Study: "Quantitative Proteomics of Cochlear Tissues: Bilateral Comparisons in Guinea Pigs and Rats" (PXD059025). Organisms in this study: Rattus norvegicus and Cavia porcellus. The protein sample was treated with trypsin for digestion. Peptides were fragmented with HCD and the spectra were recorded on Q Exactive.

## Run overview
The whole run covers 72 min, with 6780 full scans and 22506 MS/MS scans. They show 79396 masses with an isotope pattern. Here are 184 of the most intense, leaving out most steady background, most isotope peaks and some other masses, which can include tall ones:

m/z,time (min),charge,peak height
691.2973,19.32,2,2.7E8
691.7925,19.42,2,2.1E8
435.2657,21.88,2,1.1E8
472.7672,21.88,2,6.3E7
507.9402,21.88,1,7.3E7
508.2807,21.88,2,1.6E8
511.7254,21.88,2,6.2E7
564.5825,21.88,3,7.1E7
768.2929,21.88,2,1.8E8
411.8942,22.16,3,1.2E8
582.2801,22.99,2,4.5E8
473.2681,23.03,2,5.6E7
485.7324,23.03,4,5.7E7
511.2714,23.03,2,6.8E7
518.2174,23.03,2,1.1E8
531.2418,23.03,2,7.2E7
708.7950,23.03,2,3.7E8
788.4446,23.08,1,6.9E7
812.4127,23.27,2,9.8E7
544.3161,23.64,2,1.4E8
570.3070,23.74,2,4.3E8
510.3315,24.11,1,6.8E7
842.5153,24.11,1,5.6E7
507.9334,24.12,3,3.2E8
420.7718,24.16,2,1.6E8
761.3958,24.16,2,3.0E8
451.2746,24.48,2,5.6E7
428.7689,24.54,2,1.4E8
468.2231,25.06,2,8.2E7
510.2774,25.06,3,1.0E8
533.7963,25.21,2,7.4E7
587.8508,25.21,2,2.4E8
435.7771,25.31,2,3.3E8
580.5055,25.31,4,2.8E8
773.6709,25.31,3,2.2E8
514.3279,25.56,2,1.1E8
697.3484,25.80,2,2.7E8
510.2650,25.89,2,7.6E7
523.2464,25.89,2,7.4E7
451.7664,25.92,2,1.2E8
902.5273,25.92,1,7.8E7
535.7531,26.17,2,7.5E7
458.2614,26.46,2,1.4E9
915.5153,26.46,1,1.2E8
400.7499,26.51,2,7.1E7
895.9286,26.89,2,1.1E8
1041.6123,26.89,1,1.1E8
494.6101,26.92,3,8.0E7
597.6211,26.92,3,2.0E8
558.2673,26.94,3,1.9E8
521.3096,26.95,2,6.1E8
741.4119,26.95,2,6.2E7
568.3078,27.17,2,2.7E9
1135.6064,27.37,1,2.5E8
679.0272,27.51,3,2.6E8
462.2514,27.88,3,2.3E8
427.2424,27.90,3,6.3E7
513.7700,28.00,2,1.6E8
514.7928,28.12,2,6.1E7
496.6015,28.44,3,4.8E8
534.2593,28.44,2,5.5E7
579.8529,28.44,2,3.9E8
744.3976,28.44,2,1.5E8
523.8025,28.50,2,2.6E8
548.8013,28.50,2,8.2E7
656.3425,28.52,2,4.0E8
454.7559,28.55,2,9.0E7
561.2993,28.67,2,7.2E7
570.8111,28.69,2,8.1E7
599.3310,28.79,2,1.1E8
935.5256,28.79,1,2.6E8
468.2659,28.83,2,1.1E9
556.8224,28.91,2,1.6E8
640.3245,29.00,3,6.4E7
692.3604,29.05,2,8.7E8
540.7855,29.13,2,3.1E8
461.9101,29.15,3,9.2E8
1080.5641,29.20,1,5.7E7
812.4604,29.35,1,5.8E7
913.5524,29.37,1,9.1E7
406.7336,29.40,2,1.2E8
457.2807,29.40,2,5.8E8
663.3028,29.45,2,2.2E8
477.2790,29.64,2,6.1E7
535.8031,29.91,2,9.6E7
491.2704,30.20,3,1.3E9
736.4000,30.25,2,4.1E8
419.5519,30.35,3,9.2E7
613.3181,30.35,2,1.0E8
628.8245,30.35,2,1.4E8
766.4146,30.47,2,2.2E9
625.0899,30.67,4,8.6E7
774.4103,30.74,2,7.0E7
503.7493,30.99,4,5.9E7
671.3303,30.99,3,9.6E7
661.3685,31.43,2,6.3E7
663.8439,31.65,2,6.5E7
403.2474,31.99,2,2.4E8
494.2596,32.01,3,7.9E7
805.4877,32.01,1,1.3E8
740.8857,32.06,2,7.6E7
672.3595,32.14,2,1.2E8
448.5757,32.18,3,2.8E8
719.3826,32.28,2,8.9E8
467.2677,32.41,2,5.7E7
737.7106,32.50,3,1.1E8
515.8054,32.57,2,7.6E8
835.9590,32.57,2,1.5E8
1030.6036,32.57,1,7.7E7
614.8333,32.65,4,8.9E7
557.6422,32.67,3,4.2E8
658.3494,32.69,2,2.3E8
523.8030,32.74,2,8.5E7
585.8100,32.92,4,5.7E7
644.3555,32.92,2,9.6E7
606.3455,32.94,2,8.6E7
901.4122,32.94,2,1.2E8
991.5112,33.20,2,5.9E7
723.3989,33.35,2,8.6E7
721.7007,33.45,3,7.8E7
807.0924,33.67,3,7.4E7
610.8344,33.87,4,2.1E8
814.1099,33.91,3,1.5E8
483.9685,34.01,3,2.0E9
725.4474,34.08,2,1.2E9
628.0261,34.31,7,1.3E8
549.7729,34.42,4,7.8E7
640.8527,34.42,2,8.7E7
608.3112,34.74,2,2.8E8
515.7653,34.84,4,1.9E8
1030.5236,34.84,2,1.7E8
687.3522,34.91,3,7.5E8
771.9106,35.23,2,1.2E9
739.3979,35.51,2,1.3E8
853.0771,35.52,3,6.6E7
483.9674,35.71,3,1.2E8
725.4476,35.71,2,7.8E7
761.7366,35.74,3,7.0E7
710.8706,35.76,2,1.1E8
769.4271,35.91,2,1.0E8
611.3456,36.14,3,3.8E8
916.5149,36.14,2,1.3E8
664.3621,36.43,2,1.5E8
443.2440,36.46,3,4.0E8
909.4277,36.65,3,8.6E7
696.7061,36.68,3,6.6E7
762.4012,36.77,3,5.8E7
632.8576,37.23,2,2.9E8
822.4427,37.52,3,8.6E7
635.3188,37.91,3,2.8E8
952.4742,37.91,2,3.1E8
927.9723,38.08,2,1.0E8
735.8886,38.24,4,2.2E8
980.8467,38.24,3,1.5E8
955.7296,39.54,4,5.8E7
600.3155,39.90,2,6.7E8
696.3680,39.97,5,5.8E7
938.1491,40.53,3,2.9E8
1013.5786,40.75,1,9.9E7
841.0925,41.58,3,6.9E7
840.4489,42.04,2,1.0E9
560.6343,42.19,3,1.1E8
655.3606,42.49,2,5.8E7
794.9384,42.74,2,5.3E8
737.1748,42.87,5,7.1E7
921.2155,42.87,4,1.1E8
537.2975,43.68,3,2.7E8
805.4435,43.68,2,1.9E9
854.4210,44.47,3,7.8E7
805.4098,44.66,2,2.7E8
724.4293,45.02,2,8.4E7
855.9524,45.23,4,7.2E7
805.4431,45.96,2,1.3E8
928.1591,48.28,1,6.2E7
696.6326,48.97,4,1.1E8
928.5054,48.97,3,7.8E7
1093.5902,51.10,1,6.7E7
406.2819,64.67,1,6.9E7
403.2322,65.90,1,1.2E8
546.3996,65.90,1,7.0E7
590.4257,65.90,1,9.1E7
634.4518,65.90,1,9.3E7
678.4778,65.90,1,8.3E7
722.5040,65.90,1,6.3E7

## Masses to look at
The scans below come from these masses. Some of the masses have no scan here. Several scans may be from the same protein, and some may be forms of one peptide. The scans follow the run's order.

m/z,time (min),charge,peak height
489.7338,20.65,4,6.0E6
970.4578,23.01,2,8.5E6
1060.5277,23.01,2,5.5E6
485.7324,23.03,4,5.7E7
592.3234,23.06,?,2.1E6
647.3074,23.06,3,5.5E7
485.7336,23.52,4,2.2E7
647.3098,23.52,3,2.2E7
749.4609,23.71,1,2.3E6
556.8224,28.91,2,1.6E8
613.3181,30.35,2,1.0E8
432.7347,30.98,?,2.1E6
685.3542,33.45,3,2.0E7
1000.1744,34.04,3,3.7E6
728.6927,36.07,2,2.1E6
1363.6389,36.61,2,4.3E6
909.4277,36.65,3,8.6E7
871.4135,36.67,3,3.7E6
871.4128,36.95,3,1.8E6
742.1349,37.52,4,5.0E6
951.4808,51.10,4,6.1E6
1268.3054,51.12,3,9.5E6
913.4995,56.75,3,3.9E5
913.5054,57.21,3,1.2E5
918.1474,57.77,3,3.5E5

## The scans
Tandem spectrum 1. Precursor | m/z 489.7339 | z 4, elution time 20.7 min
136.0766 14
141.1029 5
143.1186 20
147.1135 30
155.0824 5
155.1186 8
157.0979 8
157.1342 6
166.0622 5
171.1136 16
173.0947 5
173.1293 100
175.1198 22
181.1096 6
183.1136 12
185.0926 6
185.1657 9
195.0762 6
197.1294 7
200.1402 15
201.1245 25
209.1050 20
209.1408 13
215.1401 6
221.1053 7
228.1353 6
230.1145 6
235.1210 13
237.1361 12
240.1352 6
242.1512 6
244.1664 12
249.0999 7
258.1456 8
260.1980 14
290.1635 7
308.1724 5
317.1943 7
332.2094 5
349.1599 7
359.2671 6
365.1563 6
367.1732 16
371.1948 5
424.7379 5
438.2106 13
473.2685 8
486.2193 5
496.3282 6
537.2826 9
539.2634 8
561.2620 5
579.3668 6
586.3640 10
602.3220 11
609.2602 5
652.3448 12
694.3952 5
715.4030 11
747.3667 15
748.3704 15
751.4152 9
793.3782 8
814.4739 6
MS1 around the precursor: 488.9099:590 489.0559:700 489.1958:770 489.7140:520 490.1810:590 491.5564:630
Fragment matches: 147.1135: y1 | 260.1980: y2 | 359.2671: y3 | 496.3282: y4 | 201.1245: b2 | 579.3668: y5-CH4SO | 694.3952: y6-CH4SO | 183.1136: b2-H2O | 173.1293: a2 | 308.1724: int HAV | 367.1732: int TQH | 438.2106: int TQHA
Assignment: TVTQHAVEGDC[Carbamidomethyl]DM[Oxidation]HVLK
Probability: 90%
Protein: Alpha-2-HS-glycoprotein (AHSG, O70159)

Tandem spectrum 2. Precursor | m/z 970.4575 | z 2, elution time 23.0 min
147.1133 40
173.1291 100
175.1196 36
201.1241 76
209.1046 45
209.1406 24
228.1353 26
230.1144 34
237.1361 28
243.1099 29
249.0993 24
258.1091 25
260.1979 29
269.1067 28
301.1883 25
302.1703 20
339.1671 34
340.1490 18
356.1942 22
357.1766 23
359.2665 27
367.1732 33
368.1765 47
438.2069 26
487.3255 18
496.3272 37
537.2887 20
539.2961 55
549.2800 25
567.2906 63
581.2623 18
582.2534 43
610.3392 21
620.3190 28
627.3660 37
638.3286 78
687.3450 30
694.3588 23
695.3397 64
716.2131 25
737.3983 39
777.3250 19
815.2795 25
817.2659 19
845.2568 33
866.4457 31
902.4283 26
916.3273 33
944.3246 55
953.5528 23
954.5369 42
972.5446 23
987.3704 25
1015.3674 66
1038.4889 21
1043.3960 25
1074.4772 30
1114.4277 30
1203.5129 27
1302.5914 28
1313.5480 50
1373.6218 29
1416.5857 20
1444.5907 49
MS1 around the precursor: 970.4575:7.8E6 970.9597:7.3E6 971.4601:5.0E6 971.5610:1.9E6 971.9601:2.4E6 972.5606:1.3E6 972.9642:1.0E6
Compared with scan 1, this peptide measures about 16.01 Da lighter. The peaks in common include that scan's b2, y1, y2, y3 and y4.
Fragment matches: 147.1133: y1 | 260.1979: y2 | 359.2665: y3 | 496.3272: y4 | 627.3660: y5 | 902.4283: y7 | 1074.4772: y9 | 1203.5129: y10 | 1302.5914: y11 | 1373.6218: y12 | 201.1241: b2 | 302.1703: b3 | 567.2906: b5 | 638.3286: b6 | 737.3983: b7 | 866.4457: b8 | 1038.4889: b10 | 1313.5480: b12 | 1444.5907: b13 | 610.3392: y5-NH3 | 549.2800: b5-H2O | 620.3190: b6-H2O | 173.1291: a2 | 539.2961: a5 | 1416.5857: a13 | 209.1046: int HA | 209.1406: int HV-CO | 230.1144: int TQ | 237.1361: int HV | 269.1067: int MH | 357.1766: int AVEG | 367.1732: int TQH | 368.1765: int MHV
Assignment: TVTQHAVEGDC[Carbamidomethyl]DMHVLK
Probability: 99%
Protein: Alpha-2-HS-glycoprotein (AHSG, O70159)

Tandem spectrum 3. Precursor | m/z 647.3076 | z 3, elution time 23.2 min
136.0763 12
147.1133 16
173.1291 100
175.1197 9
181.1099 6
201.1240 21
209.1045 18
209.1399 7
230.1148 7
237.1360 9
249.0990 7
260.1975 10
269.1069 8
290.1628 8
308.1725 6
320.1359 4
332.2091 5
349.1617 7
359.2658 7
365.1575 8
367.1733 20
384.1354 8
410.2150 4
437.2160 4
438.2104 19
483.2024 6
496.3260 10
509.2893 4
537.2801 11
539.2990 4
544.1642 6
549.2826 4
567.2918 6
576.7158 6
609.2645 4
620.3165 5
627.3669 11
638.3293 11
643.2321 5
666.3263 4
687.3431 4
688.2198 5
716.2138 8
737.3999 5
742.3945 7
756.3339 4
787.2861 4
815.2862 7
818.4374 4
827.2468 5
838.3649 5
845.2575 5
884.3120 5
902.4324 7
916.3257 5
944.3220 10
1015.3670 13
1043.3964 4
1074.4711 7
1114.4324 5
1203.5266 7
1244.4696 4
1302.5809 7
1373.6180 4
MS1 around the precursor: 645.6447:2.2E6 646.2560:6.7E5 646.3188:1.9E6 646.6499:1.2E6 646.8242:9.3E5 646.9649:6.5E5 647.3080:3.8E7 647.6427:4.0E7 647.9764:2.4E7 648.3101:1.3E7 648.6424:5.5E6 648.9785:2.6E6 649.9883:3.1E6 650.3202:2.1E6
The same neutral mass as scan 2, in a different charge state and at about the same time. Recurring here: that scan's y3, y4, y5, y7, y9, y10, y11 and y12.
Fragment matches: 147.1133: y1 | 260.1975: y2 | 359.2658: y3 | 496.3260: y4 | 627.3669: y5 | 742.3945: y6 | 902.4324: y7 | 1074.4711: y9 | 1203.5266: y10 | 1302.5809: y11 | 1373.6180: y12 | 201.1240: b2 | 567.2918: b5 | 638.3293: b6 | 737.3999: b7 | 549.2826: b5-H2O | 620.3165: b6-H2O | 173.1291: a2 | 539.2990: a5 | 181.1099: int HA-CO | 209.1045: int HA | 209.1399: int HV-CO | 230.1148: int TQ | 237.1360: int HV | 269.1069: int MH | 308.1725: int HAV | 349.1617: int TQH-H2O | 367.1733: int TQH | 384.1354: int DMH | 437.2160: int HAVE | 438.2104: int TQHA | 483.2024: int DMHV | 544.1642: int C[Carbamidomethyl]DMH
Assignment: TVTQHAVEGDC[Carbamidomethyl]DMHVLK
Probability: 99%
Protein: Alpha-2-HS-glycoprotein (AHSG, O70159)

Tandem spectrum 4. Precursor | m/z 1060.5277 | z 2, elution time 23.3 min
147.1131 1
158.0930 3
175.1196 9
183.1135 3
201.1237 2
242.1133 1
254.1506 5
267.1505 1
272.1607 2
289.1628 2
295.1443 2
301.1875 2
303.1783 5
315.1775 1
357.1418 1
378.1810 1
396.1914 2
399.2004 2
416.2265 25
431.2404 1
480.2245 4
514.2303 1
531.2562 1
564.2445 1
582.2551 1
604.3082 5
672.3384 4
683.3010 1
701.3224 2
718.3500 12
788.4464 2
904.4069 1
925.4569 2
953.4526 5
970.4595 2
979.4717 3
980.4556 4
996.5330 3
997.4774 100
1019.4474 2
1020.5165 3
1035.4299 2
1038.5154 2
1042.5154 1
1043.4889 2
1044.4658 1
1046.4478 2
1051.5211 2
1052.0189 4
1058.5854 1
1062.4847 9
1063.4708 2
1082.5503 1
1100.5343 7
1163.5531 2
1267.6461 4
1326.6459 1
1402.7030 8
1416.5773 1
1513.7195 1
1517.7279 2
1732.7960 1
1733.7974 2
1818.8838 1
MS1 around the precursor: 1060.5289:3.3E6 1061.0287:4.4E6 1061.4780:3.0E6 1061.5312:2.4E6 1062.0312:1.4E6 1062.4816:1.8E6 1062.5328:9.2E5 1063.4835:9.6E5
Fragment matches: -
Assignment: unassigned

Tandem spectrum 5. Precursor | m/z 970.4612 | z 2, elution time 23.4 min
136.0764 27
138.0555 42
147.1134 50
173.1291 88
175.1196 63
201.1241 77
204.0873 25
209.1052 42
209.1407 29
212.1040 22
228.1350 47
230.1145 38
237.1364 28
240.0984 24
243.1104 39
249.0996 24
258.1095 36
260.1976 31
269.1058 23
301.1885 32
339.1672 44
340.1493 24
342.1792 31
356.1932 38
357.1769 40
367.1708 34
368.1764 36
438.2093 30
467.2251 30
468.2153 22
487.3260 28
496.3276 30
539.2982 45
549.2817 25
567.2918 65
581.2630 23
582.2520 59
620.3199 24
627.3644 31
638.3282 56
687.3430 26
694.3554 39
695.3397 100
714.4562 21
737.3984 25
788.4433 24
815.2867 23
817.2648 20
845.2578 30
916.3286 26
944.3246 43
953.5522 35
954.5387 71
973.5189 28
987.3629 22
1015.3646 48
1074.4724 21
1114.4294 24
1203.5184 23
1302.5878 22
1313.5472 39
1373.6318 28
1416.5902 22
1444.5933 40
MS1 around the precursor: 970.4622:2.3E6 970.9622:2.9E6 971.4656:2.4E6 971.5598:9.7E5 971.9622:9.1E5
Same neutral mass as scan 3, at another charge and at about the same time. The peaks in common include scan 3's y1, y2, y4, y5, y9, y10, y11 and y12.
Fragment matches: 147.1134: y1 | 260.1976: y2 | 496.3276: y4 | 627.3644: y5 | 1074.4724: y9 | 1203.5184: y10 | 1302.5878: y11 | 1373.6318: y12 | 201.1241: b2 | 567.2918: b5 | 638.3282: b6 | 737.3984: b7 | 1313.5472: b12 | 1444.5933: b13 | 549.2817: b5-H2O | 620.3199: b6-H2O | 173.1291: a2 | 539.2982: a5 | 1416.5902: a13 | 357.1769: int AVEG | 367.1708: int TQH | 368.1764: int MHV | 438.2093: int TQHA
Assignment: TVTQHAVEGDC[Carbamidomethyl]DMHVLK
Probability: 99%
Protein: Alpha-2-HS-glycoprotein (AHSG, O70159)

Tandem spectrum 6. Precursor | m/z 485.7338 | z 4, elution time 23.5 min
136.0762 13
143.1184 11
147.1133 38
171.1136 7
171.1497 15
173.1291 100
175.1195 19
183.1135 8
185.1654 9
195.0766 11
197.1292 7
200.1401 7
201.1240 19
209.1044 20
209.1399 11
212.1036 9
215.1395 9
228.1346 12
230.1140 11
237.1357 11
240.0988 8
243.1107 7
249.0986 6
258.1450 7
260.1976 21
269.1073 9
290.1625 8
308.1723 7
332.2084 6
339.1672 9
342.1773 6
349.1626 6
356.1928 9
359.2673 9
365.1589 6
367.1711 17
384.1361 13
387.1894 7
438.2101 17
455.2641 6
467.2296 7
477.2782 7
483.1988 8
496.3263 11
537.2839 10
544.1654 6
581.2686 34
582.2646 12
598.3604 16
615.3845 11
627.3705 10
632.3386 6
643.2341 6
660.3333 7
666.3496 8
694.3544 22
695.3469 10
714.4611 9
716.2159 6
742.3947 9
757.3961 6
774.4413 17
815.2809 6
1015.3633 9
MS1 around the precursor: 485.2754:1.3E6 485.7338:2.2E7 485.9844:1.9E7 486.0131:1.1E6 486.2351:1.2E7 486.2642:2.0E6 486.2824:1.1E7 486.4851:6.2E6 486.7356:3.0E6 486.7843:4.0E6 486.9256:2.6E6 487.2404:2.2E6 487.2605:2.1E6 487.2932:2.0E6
The same neutral mass as scan 5, at another charge and at about the same time. The peaks in common include that scan's b2, y1, y2, y4 and y5.
Fragment matches: 147.1133: y1 | 260.1976: y2 | 359.2673: y3 | 496.3263: y4 | 627.3705: y5 | 742.3947: y6 | 201.1240: b2 | 183.1135: b2-H2O | 173.1291: a2 | 308.1723: int HAV | 349.1626: int TQH-H2O | 367.1711: int TQH | 384.1361: int DMH | 438.2101: int TQHA | 544.1654: int C[Carbamidomethyl]DMH
Assignment: TVTQHAVEGDC[Carbamidomethyl]DMHVLK
Probability: 90%
Protein: Alpha-2-HS-glycoprotein (AHSG, O70159)

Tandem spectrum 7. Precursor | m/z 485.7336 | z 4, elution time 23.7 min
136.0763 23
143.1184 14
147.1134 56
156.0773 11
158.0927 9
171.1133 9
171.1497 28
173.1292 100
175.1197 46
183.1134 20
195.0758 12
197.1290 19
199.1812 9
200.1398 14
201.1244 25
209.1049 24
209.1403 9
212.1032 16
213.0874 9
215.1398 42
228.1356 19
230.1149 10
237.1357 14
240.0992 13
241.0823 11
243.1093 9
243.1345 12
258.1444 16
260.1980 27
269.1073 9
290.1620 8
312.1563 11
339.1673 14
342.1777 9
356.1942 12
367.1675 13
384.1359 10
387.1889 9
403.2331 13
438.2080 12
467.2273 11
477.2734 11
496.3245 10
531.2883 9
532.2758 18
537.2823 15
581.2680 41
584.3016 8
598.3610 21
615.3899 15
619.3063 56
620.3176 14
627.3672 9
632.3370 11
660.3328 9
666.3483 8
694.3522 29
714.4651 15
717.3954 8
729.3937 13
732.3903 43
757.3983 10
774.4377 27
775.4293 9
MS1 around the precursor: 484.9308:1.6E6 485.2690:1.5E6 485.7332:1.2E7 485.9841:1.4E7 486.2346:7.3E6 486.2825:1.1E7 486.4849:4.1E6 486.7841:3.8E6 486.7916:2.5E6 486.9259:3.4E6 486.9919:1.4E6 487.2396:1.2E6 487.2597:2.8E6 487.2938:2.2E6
The same precursor as scan 6 and at about the same time. The peaks in common include that scan's b2, y1, y2, y4 and y5.
Fragment matches: 147.1134: y1 | 260.1980: y2 | 496.3245: y4 | 627.3672: y5 | 201.1244: b2 | 183.1134: b2-H2O | 620.3176: b6-H2O | 173.1292: a2 | 384.1359: int DMH | 438.2080: int TQHA
Assignment: TVTQHAVEGDC[Carbamidomethyl]DMHVLK
Probability: 90%
Protein: Alpha-2-HS-glycoprotein (AHSG, O70159)

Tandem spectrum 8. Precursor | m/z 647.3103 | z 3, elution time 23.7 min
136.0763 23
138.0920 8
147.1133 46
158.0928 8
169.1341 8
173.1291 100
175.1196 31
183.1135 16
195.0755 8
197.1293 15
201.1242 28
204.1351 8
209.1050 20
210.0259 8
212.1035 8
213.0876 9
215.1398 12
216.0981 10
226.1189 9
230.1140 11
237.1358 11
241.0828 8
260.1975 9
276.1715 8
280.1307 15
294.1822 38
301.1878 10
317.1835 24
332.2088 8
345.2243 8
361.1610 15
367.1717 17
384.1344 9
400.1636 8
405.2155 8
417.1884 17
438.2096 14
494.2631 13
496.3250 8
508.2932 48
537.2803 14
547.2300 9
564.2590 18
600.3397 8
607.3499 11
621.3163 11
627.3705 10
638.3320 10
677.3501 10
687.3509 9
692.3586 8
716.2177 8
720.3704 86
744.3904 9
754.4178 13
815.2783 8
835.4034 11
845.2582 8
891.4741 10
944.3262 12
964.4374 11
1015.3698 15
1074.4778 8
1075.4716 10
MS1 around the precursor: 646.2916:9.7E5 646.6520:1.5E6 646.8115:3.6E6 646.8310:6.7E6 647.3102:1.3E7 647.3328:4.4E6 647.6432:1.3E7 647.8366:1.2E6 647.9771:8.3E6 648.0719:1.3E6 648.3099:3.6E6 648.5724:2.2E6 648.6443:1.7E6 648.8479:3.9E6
Same neutral mass as scan 5, in a different charge state and at about the same time. Recurring here: that scan's b2, b6, y1, y2, y4, y5 and y9.
Fragment matches: 147.1133: y1 | 260.1975: y2 | 496.3250: y4 | 627.3705: y5 | 1074.4778: y9 | 201.1242: b2 | 638.3320: b6 | 183.1135: b2-H2O | 720.3704: b7-NH3 | 173.1291: a2 | 367.1717: int TQH | 384.1344: int DMH | 438.2096: int TQHA | 1075.4716: y9 13C
Assignment: TVTQHAVEGDC[Carbamidomethyl]DMHVLK
Probability: 90%
Protein: Alpha-2-HS-glycoprotein (AHSG, O70159)

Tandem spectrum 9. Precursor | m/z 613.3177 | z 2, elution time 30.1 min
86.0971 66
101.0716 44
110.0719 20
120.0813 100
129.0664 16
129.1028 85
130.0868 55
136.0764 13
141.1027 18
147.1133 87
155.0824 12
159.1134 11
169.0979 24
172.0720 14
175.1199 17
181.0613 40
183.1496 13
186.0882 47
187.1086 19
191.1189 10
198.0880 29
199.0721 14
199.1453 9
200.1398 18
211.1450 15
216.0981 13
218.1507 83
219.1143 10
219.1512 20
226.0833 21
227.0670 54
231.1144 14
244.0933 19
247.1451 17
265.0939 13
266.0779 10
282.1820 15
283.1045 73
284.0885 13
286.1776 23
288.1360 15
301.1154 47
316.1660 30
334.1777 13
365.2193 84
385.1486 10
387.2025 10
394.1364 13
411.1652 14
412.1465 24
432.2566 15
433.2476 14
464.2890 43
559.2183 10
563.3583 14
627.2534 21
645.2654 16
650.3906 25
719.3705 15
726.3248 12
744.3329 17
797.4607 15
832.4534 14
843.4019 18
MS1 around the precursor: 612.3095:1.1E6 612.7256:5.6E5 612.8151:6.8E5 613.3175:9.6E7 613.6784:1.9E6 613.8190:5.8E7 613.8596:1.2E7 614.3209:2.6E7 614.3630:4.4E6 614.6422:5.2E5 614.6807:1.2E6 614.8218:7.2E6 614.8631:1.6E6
Fragment matches: 147.1133: y1 | 218.1507: y2 | 365.2193: y3 | 464.2890: y4 | 563.3583: y5 | 282.1820: y5²⁺ | 650.3906: y6 | 797.4607: y7 | 244.0933: b2 | 301.1154: b3 | 129.1028: y1-H2O | 130.0868: y1-NH3 | 200.1398: y2-H2O | 226.0833: b2-H2O | 227.0670: b2-NH3 | 283.1045: b3-H2O | 284.0885: b3-NH3 | 411.1652: b4-H2O | 412.1465: b4-NH3 | 559.2183: b5-NH3 | 645.2654: b6-H2O | 744.3329: b7-H2O | 843.4019: b8-H2O | 101.0716: a1 | 216.0981: a2 | 159.1134: int SV-CO | 169.0979: int SV-H2O | 186.0882: int GQ | 187.1086: int SV | 191.1189: int FA-CO | 199.1453: int VV | 219.1143: int FA | 219.1512: int VF-CO | 247.1451: int VF | 286.1776: int SVV | 316.1660: int FSV-H2O | 334.1777: int FSV | 433.2476: int FSVV | 120.0813: imm(F)
Assignment: QDGQFSVVFAK
Probability: 99%
Protein: Alpha-2-HS-glycoprotein (AHSG, O70159)

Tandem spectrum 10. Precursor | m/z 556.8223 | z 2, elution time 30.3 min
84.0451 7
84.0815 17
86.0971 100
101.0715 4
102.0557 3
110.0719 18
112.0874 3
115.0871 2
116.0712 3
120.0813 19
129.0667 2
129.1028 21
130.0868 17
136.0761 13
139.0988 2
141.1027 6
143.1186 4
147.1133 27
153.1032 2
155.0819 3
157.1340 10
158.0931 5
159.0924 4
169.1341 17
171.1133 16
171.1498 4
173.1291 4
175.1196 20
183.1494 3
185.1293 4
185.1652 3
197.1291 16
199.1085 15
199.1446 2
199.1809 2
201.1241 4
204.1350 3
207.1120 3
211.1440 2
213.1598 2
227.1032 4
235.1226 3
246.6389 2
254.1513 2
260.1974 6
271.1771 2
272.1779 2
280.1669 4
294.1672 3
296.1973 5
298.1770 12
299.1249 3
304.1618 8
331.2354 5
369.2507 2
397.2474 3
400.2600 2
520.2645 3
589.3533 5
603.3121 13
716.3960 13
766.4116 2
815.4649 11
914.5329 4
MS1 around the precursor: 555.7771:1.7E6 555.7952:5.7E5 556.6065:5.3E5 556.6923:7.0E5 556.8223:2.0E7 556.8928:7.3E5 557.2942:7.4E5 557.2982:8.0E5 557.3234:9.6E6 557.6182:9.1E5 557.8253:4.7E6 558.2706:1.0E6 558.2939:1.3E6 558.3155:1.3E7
Fragment matches: 175.1196: y1 | 304.1618: y2 | 603.3121: y5 | 716.3960: y6 | 815.4649: y7 | 914.5329: y8 | 199.1085: b2 | 298.1770: b3 | 397.2474: b4 | 158.0931: y1-NH3 | 280.1669: b3-H2O | 171.1133: a2 | 369.2507: a4 | 169.1341: int PV-CO | 171.1498: int VV-CO | 185.1652: int VL-CO | 197.1291: int PV | 199.1446: int VV | 213.1598: int VL | 296.1973: int PVV | 84.0451: imm(E-H2O) | 86.0971: imm(L/I) | 102.0557: imm(E) | 112.0874: imm(R-NH3)
Assignment: TPVVLGLEER
Probability: 99%
Protein: Alpha-2-HS-glycoprotein (AHSG, O70159)

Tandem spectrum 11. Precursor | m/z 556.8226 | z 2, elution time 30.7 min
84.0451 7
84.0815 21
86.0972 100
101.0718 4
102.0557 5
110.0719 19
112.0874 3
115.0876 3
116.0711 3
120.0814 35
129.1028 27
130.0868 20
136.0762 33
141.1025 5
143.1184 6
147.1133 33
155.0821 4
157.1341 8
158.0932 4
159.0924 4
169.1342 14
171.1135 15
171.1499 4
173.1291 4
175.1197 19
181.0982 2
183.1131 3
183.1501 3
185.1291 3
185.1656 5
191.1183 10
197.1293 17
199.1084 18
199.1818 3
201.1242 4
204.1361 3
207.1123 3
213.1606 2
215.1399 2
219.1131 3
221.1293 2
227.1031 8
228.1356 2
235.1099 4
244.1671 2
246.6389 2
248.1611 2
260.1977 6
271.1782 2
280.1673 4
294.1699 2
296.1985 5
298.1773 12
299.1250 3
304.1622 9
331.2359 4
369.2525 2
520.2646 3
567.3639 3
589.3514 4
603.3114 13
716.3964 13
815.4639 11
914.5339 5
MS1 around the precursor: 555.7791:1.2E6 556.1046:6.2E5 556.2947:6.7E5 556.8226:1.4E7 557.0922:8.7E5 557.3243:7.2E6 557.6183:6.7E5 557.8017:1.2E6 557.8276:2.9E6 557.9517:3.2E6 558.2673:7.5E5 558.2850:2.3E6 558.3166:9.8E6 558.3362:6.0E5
Same precursor as scan 10 and at about the same time. Recurring here: that scan's b2, b3, y1, y2, y5, y6, y7 and y8.
Fragment matches: 175.1197: y1 | 304.1622: y2 | 603.3114: y5 | 716.3964: y6 | 815.4639: y7 | 914.5339: y8 | 199.1084: b2 | 298.1773: b3 | 158.0932: y1-NH3 | 181.0982: b2-H2O | 280.1673: b3-H2O | 171.1135: a2 | 296.1985: int PVV | 369.2525: int VVLG | 84.0451: imm(E-H2O) | 86.0972: imm(L/I) | 102.0557: imm(E) | 112.0874: imm(R-NH3)
Assignment: TPVVLGLEER
Probability: 99%
Protein: Alpha-2-HS-glycoprotein (AHSG, O70159)

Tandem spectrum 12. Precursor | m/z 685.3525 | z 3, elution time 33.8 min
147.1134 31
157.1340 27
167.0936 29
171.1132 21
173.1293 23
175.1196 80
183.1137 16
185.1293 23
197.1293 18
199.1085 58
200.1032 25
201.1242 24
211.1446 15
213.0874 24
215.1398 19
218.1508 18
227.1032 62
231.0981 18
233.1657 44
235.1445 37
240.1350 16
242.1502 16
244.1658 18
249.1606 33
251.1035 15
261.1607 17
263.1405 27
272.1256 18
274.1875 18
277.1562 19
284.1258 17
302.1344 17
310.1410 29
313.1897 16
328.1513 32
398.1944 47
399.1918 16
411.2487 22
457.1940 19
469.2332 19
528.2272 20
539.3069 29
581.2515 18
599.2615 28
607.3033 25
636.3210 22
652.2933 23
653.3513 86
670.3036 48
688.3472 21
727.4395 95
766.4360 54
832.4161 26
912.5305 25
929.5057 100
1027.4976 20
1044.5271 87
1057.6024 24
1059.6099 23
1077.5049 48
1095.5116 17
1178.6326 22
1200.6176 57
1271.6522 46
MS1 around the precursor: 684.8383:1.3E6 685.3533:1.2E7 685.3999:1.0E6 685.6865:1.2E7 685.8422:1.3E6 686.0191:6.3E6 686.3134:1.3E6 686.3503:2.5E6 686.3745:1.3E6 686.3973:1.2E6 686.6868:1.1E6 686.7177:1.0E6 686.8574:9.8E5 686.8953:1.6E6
Fragment matches: 175.1196: y1 | 274.1875: y2 | 411.2487: y3 | 539.3069: y4 | 653.3513: y5 | 766.4360: y6 | 929.5057: y7 | 1044.5271: y8 | 1200.6176: y10 | 1271.6522: y11 | 636.3210: y11²⁺ | 227.1032: b2 | 328.1513: b3 | 457.1940: b4 | 528.2272: b5 | 599.2615: b6 | 670.3036: b7 | 1027.4976: y8-NH3 | 310.1410: b3-H2O | 581.2515: b6-H2O | 652.2933: b7-H2O | 199.1085: a2 | 157.1340: int AL-CO | 185.1293: int AL | 213.0874: int ET-H2O | 231.0981: int ET | 242.1502: int LAG | 249.1606: int YL-CO | 272.1256: int EAA | 277.1562: int YL | 284.1258: int TEA-H2O | 302.1344: int TEA | 313.1897: int ALAG
Assignment: PETEAAALAGVDYLNQHVR
Probability: 99%
Protein: Alpha-2-HS-glycoprotein (AHSG, O70159)

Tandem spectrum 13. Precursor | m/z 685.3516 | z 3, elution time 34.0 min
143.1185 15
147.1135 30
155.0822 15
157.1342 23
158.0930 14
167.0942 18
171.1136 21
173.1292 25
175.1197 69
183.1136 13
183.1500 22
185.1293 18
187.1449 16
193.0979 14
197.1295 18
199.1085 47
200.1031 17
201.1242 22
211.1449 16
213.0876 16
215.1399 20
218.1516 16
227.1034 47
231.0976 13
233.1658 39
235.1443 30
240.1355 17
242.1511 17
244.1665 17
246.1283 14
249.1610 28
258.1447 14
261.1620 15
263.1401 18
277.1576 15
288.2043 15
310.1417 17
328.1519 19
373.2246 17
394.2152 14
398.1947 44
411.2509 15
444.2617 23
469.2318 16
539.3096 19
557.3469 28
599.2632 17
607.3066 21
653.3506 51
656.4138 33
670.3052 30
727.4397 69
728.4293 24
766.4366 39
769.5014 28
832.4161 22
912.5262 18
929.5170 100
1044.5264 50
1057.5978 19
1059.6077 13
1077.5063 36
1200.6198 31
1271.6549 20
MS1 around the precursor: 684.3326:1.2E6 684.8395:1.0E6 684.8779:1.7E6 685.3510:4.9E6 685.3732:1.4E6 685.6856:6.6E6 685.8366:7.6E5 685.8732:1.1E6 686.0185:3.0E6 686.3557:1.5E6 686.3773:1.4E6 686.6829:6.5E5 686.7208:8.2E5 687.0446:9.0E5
Same precursor as scan 12 and at about the same time. The peaks in common include that scan's y1, y3, y4, y5, y6, y8, y10 and y11.
Fragment matches: 175.1197: y1 | 411.2509: y3 | 539.3096: y4 | 653.3506: y5 | 766.4366: y6 | 1044.5264: y8 | 1200.6198: y10 | 1271.6549: y11 | 227.1034: b2 | 328.1519: b3 | 670.3052: b7 | 158.0930: y1-NH3 | 310.1417: b3-H2O | 199.1085: a2 | 242.1511: int LAG
Assignment: PETEAAALAGVDYLNQHVR
Probability: 99%
Protein: Alpha-2-HS-glycoprotein (AHSG, O70159)

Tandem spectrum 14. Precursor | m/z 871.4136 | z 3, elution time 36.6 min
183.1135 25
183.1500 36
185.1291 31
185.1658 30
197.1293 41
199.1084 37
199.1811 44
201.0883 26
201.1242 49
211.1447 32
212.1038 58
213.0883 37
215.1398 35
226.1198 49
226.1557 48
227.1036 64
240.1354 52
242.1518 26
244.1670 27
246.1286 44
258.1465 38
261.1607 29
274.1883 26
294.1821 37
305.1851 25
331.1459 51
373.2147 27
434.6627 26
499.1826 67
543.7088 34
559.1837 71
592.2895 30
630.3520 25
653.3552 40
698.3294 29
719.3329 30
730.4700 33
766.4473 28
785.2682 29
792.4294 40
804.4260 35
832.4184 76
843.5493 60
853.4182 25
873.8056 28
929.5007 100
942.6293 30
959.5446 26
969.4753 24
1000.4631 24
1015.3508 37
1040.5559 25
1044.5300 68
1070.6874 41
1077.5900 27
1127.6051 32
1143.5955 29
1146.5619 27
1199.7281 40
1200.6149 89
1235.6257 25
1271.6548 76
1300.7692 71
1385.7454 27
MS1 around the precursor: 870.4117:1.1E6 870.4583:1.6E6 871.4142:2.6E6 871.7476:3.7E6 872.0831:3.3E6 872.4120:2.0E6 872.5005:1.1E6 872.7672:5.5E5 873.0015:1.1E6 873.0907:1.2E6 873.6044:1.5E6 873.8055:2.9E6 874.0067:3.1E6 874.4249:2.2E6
Against scan 12, the neutral mass is about 558.18 Da heavier. Shared peaks include that scan's y2, y5, y7, y8, y10 and y11.
Fragment matches: 274.1883: y2 | 653.3552: y5 | 929.5007: y7 | 1044.5300: y8 | 1143.5955: y9 | 1200.6149: y10 | 1271.6548: y11 | 559.1837: b5 | 242.1518: int LAG
Assignment: PAC[Carbamidomethyl]DDPETEAAALAGVDYLNQHVR
Probability: 90%
Protein: Alpha-2-HS-glycoprotein (AHSG, O70159)

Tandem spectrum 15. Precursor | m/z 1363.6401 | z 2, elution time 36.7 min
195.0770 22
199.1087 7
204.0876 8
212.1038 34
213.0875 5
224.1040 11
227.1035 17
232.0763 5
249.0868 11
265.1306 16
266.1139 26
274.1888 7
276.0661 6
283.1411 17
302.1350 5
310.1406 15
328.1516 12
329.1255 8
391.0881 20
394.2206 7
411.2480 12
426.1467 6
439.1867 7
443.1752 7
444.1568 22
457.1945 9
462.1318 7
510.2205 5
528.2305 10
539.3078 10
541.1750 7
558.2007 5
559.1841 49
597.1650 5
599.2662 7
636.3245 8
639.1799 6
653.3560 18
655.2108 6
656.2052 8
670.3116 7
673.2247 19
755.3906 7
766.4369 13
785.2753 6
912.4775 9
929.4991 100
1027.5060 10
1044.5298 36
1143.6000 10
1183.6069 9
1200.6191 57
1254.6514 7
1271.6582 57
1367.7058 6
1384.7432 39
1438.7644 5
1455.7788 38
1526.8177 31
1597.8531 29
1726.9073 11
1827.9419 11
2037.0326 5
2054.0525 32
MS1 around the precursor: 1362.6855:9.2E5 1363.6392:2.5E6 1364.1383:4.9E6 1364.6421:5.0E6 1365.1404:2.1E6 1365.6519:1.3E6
Against scan 14, the neutral mass is about 114.05 Da heavier. Shared peaks include scan 14's y2, y5, y7, y8, y9, y10 and y11. Moved by the same mass: that scan's b5 to 673.2247 (b6 here).
Fragment matches: 274.1888: y2 | 411.2480: y3 | 539.3078: y4 | 653.3560: y5 | 766.4369: y6 | 929.4991: y7 | 1044.5298: y8 | 1143.6000: y9 | 1200.6191: y10 | 1271.6582: y11 | 1384.7432: y12 | 1455.7788: y13 | 1526.8177: y14 | 1597.8531: y15 | 1726.9073: y16 | 1827.9419: y17 | 2054.0525: y19 | 212.1038: b2 | 283.1411: b3 | 443.1752: b4 | 558.2007: b5 | 673.2247: b6 | 394.2206: y3-NH3 | 636.3245: y5-NH3 | 912.4775: y7-NH3 | 1367.7058: y12-NH3 | 1438.7644: y13-NH3 | 755.3906: y14-NH3²⁺ | 2037.0326: y19-NH3 | 195.0770: b2-NH3 | 265.1306: b3-H2O | 266.1139: b3-NH3 | 426.1467: b4-NH3 | 541.1750: b5-NH3 | 655.2108: b6-H2O | 656.2052: b6-NH3 | 199.1087: int PE-CO | 213.0875: int DP | 227.1035: int PE | 232.0763: int AC[Carbamidomethyl] | 276.0661: int C[Carbamidomethyl]D | 302.1350: int TEA | 310.1406: int PET-H2O | 328.1516: int PET | 444.1568: int PAC[Carbamidomethyl]D | 457.1945: int PETE | 462.1318: int AC[Carbamidomethyl]DD | 528.2305: int PETEA | 559.1841: int PAC[Carbamidomethyl]DD | 599.2662: int PETEAA
Assignment: NPAC[Carbamidomethyl]DDPETEAAALAGVDYLNQHVR
Probability: 99%
Protein: Alpha-2-HS-glycoprotein (AHSG, O70159)

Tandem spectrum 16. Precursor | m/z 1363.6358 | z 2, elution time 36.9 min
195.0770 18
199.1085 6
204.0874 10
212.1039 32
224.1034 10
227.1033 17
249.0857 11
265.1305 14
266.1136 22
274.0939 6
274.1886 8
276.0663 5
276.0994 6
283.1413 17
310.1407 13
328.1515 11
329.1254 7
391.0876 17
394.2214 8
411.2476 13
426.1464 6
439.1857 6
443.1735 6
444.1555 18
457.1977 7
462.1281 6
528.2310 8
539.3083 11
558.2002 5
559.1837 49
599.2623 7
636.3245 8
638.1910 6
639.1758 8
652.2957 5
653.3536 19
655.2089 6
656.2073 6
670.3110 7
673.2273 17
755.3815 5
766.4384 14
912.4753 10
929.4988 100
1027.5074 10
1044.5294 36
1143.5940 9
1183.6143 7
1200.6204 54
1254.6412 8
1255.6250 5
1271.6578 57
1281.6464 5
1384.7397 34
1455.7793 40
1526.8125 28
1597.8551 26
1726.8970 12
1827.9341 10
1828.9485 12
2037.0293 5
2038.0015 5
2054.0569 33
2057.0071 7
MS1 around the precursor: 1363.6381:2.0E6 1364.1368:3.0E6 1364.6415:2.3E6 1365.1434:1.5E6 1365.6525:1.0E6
The same precursor as scan 15 and at about the same time. Shared peaks include scan 15's y11, y12, y13, y14, y15, y16, y17 and y19.
Fragment matches: 274.1886: y2 | 411.2476: y3 | 539.3083: y4 | 653.3536: y5 | 766.4384: y6 | 929.4988: y7 | 1044.5294: y8 | 1143.5940: y9 | 1200.6204: y10 | 1271.6578: y11 | 1384.7397: y12 | 1455.7793: y13 | 1526.8125: y14 | 1597.8551: y15 | 1726.8970: y16 | 1827.9341: y17 | 2054.0569: y19 | 212.1039: b2 | 283.1413: b3 | 443.1735: b4 | 558.2002: b5 | 673.2273: b6 | 394.2214: y3-NH3 | 636.3245: y5-NH3 | 912.4753: y7-NH3 | 1254.6412: y11-NH3 | 2037.0293: y19-NH3 | 195.0770: b2-NH3 | 265.1305: b3-H2O | 266.1136: b3-NH3 | 426.1464: b4-NH3 | 656.2073: b6-NH3 | 199.1085: int PE-CO | 227.1033: int PE | 276.0663: int C[Carbamidomethyl]D | 310.1407: int PET-H2O | 328.1515: int PET | 444.1555: int PAC[Carbamidomethyl]D | 457.1977: int PETE | 462.1281: int AC[Carbamidomethyl]DD | 528.2310: int PETEA | 559.1837: int PAC[Carbamidomethyl]DD | 1828.9485: y17 13C
Assignment: NPAC[Carbamidomethyl]DDPETEAAALAGVDYLNQHVR
Probability: 99%
Protein: Alpha-2-HS-glycoprotein (AHSG, O70159)

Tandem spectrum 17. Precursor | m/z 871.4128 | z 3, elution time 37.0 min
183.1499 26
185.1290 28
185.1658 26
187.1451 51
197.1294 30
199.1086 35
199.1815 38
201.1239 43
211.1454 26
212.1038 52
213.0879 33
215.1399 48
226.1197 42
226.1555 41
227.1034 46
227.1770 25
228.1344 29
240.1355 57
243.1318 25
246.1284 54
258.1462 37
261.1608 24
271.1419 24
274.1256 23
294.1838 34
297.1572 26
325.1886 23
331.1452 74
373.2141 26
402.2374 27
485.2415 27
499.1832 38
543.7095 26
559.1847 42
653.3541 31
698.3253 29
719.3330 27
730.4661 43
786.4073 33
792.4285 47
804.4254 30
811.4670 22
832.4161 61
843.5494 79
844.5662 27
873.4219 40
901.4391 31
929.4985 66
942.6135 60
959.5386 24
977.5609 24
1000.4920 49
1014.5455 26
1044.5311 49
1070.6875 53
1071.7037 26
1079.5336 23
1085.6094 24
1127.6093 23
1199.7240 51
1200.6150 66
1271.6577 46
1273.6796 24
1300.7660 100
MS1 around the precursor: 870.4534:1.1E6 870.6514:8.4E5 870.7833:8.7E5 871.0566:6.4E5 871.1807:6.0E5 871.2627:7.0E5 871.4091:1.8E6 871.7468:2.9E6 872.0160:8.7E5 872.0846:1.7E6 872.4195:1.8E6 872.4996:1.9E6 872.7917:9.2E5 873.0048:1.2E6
Same precursor as scan 14 and at about the same time. Shared peaks include scan 14's b5, y5, y7, y8, y10 and y11.
Fragment matches: 653.3541: y5 | 929.4985: y7 | 1044.5311: y8 | 1200.6150: y10 | 1271.6577: y11 | 559.1847: b5
Assignment: PAC[Carbamidomethyl]DDPETEAAALAGVDYLNQHVR
Probability: 90%
Protein: Alpha-2-HS-glycoprotein (AHSG, O70159)

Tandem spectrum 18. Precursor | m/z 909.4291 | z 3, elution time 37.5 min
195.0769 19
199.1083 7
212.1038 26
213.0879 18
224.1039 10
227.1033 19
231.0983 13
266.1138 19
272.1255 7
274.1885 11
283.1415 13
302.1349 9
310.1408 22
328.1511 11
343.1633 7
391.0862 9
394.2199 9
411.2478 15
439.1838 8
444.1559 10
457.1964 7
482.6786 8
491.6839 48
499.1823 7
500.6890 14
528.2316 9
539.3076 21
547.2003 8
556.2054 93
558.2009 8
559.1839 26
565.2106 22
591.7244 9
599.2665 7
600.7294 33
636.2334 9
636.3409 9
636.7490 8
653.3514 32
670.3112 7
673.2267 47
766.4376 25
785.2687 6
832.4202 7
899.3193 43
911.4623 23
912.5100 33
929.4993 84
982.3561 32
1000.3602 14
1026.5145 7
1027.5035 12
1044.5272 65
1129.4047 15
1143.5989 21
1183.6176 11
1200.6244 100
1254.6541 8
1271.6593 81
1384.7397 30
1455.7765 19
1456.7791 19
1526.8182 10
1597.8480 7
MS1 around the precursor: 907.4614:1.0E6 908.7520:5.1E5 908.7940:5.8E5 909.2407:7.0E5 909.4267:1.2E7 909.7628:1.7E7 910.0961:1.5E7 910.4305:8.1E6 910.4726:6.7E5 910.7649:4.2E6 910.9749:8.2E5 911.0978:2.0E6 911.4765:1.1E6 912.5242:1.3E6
The same neutral mass as scan 15, at another charge. Recurring here: that scan's y8, y9, y10, y11, y12, y13, y14 and y15.
Fragment matches: 274.1885: y2 | 411.2478: y3 | 539.3076: y4 | 653.3514: y5 | 766.4376: y6 | 929.4993: y7 | 1044.5272: y8 | 1143.5989: y9 | 1200.6244: y10 | 1271.6593: y11 | 1384.7397: y12 | 1455.7765: y13 | 1526.8182: y14 | 1597.8480: y15 | 212.1038: b2 | 283.1415: b3 | 558.2009: b5 | 673.2267: b6 | 899.3193: b8 | 1129.4047: b10 | 394.2199: y3-NH3 | 1026.5145: y8-H2O | 195.0769: b2-NH3 | 266.1138: b3-NH3 | 982.3561: b9-H2O | 199.1083: int PE-CO | 213.0879: int DP | 227.1033: int PE | 231.0983: int ET | 272.1255: int EAA | 302.1349: int TEA | 310.1408: int PET-H2O | 328.1511: int PET | 343.1633: int EAAA | 444.1559: int PAC[Carbamidomethyl]D | 457.1964: int PETE | 528.2316: int PETEA | 559.1839: int PAC[Carbamidomethyl]DD | 599.2665: int PETEAA | 1456.7791: y13 13C
Assignment: NPAC[Carbamidomethyl]DDPETEAAALAGVDYLNQHVR
Probability: 95%
Protein: Alpha-2-HS-glycoprotein (AHSG, O70159)

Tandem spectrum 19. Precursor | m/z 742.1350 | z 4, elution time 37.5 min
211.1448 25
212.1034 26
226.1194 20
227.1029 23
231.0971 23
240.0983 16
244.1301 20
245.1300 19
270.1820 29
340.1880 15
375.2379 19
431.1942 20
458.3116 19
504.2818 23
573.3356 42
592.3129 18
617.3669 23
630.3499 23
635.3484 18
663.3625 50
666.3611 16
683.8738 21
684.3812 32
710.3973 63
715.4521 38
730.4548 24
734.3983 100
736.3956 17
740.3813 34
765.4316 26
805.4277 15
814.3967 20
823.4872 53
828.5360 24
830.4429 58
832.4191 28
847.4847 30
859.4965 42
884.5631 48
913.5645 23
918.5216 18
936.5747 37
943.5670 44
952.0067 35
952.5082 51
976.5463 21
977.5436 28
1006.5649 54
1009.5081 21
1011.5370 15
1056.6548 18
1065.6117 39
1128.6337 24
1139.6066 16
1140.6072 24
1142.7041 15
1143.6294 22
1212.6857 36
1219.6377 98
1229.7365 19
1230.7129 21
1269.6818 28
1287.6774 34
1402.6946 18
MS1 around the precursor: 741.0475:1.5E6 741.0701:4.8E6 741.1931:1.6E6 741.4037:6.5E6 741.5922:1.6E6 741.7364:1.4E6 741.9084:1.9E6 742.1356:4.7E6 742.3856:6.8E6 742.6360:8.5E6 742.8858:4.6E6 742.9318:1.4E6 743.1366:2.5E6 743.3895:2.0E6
Fragment matches: 375.2379: y3 | 504.2818: y4 | 617.3669: y5 | 730.4548: y6 | 859.4965: y7 | 1006.5649: y8 | 1143.6294: y9 | 1287.6774: y11 | 1402.6946: y12 | 663.3625: b7 | 734.3983: b8 | 847.4847: b9 | 918.5216: b10 | 244.1301: y4-NH3²⁺ | 814.3967: y14-NH3²⁺
Assignment: VVHAANAALAAFNAQNN[Deamidated]GSHFELLEISR
Probability: 65%
Other contenders: VVHAANAALAAFN[Deamidated]AQNNGSHFELLEISR, probability 10%; VVHAANAALAAFNAQN[Deamidated]NGSHFELLEISR, probability 5%
Protein: Alpha-2-HS-glycoprotein (AHSG, O70159), if the peptide is right

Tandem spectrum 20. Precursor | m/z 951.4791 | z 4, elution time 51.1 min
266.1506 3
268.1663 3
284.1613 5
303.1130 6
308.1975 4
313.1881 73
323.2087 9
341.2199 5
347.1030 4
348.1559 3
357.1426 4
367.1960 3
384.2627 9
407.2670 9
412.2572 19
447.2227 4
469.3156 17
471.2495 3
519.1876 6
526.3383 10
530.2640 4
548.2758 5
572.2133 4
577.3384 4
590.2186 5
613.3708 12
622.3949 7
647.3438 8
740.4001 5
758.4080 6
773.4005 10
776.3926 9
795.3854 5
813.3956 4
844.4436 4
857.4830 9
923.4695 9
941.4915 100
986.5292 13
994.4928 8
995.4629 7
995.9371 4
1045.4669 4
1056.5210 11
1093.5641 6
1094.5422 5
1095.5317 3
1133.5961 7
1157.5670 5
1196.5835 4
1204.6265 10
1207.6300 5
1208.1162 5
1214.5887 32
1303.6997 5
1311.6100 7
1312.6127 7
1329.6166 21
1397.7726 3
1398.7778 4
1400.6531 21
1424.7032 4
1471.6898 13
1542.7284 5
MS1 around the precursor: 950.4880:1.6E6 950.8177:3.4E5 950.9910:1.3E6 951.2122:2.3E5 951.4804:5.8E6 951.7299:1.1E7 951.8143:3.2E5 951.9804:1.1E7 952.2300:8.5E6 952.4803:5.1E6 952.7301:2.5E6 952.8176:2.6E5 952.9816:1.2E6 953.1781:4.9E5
Fragment matches: 469.3156: y4 | 526.3383: y5 | 613.3708: y6 | 773.4005: y7 | 844.4436: y8 | 941.4915: y9 | 471.2495: y9²⁺ | 1056.5210: y10 | 1157.5670: y11 | 1214.5887: y12 | 1329.6166: y13 | 1400.6531: y14 | 1471.6898: y15 | 1542.7284: y16 | 313.1881: b3 | 412.2572: b4 | 622.3949: b6 | 1397.7726: b13 | 1196.5835: y12-H2O | 1311.6100: y13-H2O | 384.2627: a4 | 266.1506: int PVS-H2O | 284.1613: int PVS | 303.1130: int C[Carbamidomethyl]AA | 308.1975: int PLP | 323.2087: int PPK | 341.2199: int QLV | 347.1030: int DC[Carbamidomethyl]A | 348.1559: int EFA | 407.2670: int VPLP | 447.2227: int VEFA | 548.2758: int PVSTY | 647.3438: int PVSTYV | 1312.6127: y13-H2O 13C | 1398.7778: b13 13C
Assignment: AQLVPLPVSTYVEFAVVATDC[Carbamidomethyl]AAADGTDPAC[Carbamidomethyl]SGPPKK
Probability: 90%
Protein: Alpha-2-HS-glycoprotein (AHSG, O70159)

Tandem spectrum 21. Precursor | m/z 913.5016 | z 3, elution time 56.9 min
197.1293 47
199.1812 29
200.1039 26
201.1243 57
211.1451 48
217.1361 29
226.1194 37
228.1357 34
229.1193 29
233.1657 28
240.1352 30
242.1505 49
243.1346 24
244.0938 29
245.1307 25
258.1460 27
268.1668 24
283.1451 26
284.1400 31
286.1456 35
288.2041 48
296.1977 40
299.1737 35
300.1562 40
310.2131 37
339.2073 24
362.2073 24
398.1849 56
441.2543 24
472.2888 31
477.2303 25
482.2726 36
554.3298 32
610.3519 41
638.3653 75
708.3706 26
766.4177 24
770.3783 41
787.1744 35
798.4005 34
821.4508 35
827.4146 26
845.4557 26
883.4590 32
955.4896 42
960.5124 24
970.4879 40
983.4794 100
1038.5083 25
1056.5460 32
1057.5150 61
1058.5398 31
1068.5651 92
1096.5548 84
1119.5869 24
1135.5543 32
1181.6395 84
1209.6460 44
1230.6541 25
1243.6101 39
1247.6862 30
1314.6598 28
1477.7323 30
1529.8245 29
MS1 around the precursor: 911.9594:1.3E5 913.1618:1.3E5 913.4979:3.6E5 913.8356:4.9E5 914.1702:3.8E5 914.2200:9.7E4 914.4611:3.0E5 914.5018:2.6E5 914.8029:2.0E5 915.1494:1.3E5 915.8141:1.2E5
Fragment matches: 1529.8245: y12 | 286.1456: b2 | 482.2726: b4 | 638.3653: b6 | 798.4005: b7 | 983.4794: b9 | 1096.5548: b10 | 1209.6460: b11 | 708.3706: y11-NH3²⁺ | 1068.5651: a10
Assignment: REPVGVC[Carbamidomethyl]GQILPWNFPLVMLVWK
Probability: 90%
Protein: a variant or close relative of aldehyde dehydrogenase (NAD(+)) (LOC100733423, A0A286XMJ1)

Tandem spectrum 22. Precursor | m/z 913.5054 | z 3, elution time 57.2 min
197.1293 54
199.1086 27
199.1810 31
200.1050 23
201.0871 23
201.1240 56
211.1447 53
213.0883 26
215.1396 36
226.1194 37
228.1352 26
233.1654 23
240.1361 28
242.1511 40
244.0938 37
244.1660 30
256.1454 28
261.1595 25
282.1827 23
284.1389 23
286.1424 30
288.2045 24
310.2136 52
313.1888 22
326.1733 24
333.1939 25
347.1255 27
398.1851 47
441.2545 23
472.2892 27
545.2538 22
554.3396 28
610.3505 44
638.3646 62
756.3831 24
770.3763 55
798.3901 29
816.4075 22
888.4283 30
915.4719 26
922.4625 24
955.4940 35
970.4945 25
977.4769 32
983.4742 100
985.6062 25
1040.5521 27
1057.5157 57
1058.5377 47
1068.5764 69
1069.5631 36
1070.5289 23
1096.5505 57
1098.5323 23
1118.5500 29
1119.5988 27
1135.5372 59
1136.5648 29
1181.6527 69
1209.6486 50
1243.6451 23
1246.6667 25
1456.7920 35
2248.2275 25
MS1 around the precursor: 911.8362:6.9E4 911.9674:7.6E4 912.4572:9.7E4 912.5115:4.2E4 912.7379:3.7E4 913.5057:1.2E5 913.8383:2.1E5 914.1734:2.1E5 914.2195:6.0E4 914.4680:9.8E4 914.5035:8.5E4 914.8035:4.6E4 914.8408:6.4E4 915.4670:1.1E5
The same precursor as scan 21 and at about the same time. The peaks in common include that scan's b6, b7, b9, b10 and b11.
Fragment matches: 333.1939: y2 | 985.6062: y8 | 638.3646: b6 | 798.3901: b7 | 983.4742: b9 | 1096.5505: b10 | 1209.6486: b11 | 1181.6527: a11
Assignment: REPVGVC[Carbamidomethyl]GQILPWNFPLVMLVWK
Probability: 90%
Protein: a variant or close relative of aldehyde dehydrogenase (NAD(+)) (LOC100733423, A0A286XMJ1)

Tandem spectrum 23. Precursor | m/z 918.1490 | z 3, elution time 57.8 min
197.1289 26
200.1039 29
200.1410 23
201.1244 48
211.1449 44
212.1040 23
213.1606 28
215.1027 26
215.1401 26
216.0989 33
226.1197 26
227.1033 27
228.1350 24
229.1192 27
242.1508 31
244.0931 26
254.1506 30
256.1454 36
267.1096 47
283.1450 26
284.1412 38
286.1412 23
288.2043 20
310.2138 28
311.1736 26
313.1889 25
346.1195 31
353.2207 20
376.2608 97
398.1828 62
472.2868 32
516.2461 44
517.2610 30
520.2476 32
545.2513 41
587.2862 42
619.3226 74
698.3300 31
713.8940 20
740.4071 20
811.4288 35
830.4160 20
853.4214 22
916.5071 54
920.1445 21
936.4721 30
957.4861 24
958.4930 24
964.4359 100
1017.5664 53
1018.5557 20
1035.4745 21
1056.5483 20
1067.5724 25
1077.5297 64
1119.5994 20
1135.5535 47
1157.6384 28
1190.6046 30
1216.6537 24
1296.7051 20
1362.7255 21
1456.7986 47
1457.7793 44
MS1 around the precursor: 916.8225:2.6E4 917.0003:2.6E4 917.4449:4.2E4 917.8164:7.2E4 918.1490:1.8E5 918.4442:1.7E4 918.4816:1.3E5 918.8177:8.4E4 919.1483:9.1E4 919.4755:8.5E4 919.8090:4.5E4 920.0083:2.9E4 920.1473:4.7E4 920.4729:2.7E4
Fragment matches: 1017.5664: y8 | 267.1096: b2 | 619.3226: b6 | 964.4359: b9 | 1190.6046: b11 | 587.2862: b11-NH3²⁺ | 254.1506: int PVG | 310.2138: int PLV | 346.1195: int C[Carbamidomethyl]GQ | 353.2207: int PVGV | 398.1828: int PWN | 545.2513: int PWNF
Assignment: HEPVGVC[Carbamidomethyl]GQIIPWNFPLVMLMWK at M+1
Probability: 85%
Protein: aldehyde dehydrogenase (NAD(+)) (LOC100733423, A0A286XMJ1)

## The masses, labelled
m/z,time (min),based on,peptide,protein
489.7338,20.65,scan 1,TVTQHAVEGDC[Carbamidomethyl]DM[Oxidation]HVLK,AHSG
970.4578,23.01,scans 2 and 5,TVTQHAVEGDC[Carbamidomethyl]DMHVLK,AHSG
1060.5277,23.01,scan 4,not assigned,-
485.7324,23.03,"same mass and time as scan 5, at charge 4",TVTQHAVEGDC[Carbamidomethyl]DMHVLK,AHSG
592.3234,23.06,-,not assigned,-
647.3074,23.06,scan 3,TVTQHAVEGDC[Carbamidomethyl]DMHVLK,AHSG
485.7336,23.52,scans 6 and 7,TVTQHAVEGDC[Carbamidomethyl]DMHVLK,AHSG
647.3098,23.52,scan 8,TVTQHAVEGDC[Carbamidomethyl]DMHVLK,AHSG
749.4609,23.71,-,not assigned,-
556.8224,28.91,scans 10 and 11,TPVVLGLEER,AHSG
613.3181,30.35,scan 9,QDGQFSVVFAK,AHSG
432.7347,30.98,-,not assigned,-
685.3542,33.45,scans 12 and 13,PETEAAALAGVDYLNQHVR,AHSG
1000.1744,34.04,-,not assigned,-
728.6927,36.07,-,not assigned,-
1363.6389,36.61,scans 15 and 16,NPAC[Carbamidomethyl]DDPETEAAALAGVDYLNQHVR,AHSG
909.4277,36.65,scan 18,NPAC[Carbamidomethyl]DDPETEAAALAGVDYLNQHVR,AHSG
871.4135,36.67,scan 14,PAC[Carbamidomethyl]DDPETEAAALAGVDYLNQHVR,AHSG
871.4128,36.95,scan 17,PAC[Carbamidomethyl]DDPETEAAALAGVDYLNQHVR,AHSG
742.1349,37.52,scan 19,VVHAANAALAAFNAQNN[Deamidated]GSHFELLEISR (uncertain),"AHSG, if the peptide is right"
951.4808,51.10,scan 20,AQLVPLPVSTYVEFAVVATDC[Carbamidomethyl]AAADGTDPAC[Carbamidomethyl]SGPPKK,AHSG
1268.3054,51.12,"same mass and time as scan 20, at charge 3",AQLVPLPVSTYVEFAVVATDC[Carbamidomethyl]AAADGTDPAC[Carbamidomethyl]SGPPKK,AHSG
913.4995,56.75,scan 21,REPVGVC[Carbamidomethyl]GQILPWNFPLVMLVWK,a variant or close relative of aldehyde dehydrogenase (NAD(+)) (A0A286XMJ1)
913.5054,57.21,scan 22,REPVGVC[Carbamidomethyl]GQILPWNFPLVMLVWK,a variant or close relative of aldehyde dehydrogenase (NAD(+)) (A0A286XMJ1)
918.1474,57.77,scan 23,HEPVGVC[Carbamidomethyl]GQIIPWNFPLVMLMWK at M+1,aldehyde dehydrogenase (NAD(+)) (A0A286XMJ1)

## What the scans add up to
- Scans 1, 2, 3, 5, 6, 7, 8, 9, 10, 11, 12, 13, 14, 15, 16, 17, 18 and 20: 7 peptides of Alpha-2-HS-glycoprotein (AHSG, O70159). These scans cover residues 19-53, 104-131 and 188-224 of its 358 residues. Scan 19 may belong here too.
- Scans 21, 22 and 23: 2 peptides of aldehyde dehydrogenase (NAD(+)) (LOC100733423, A0A286XMJ1) or of its close relatives.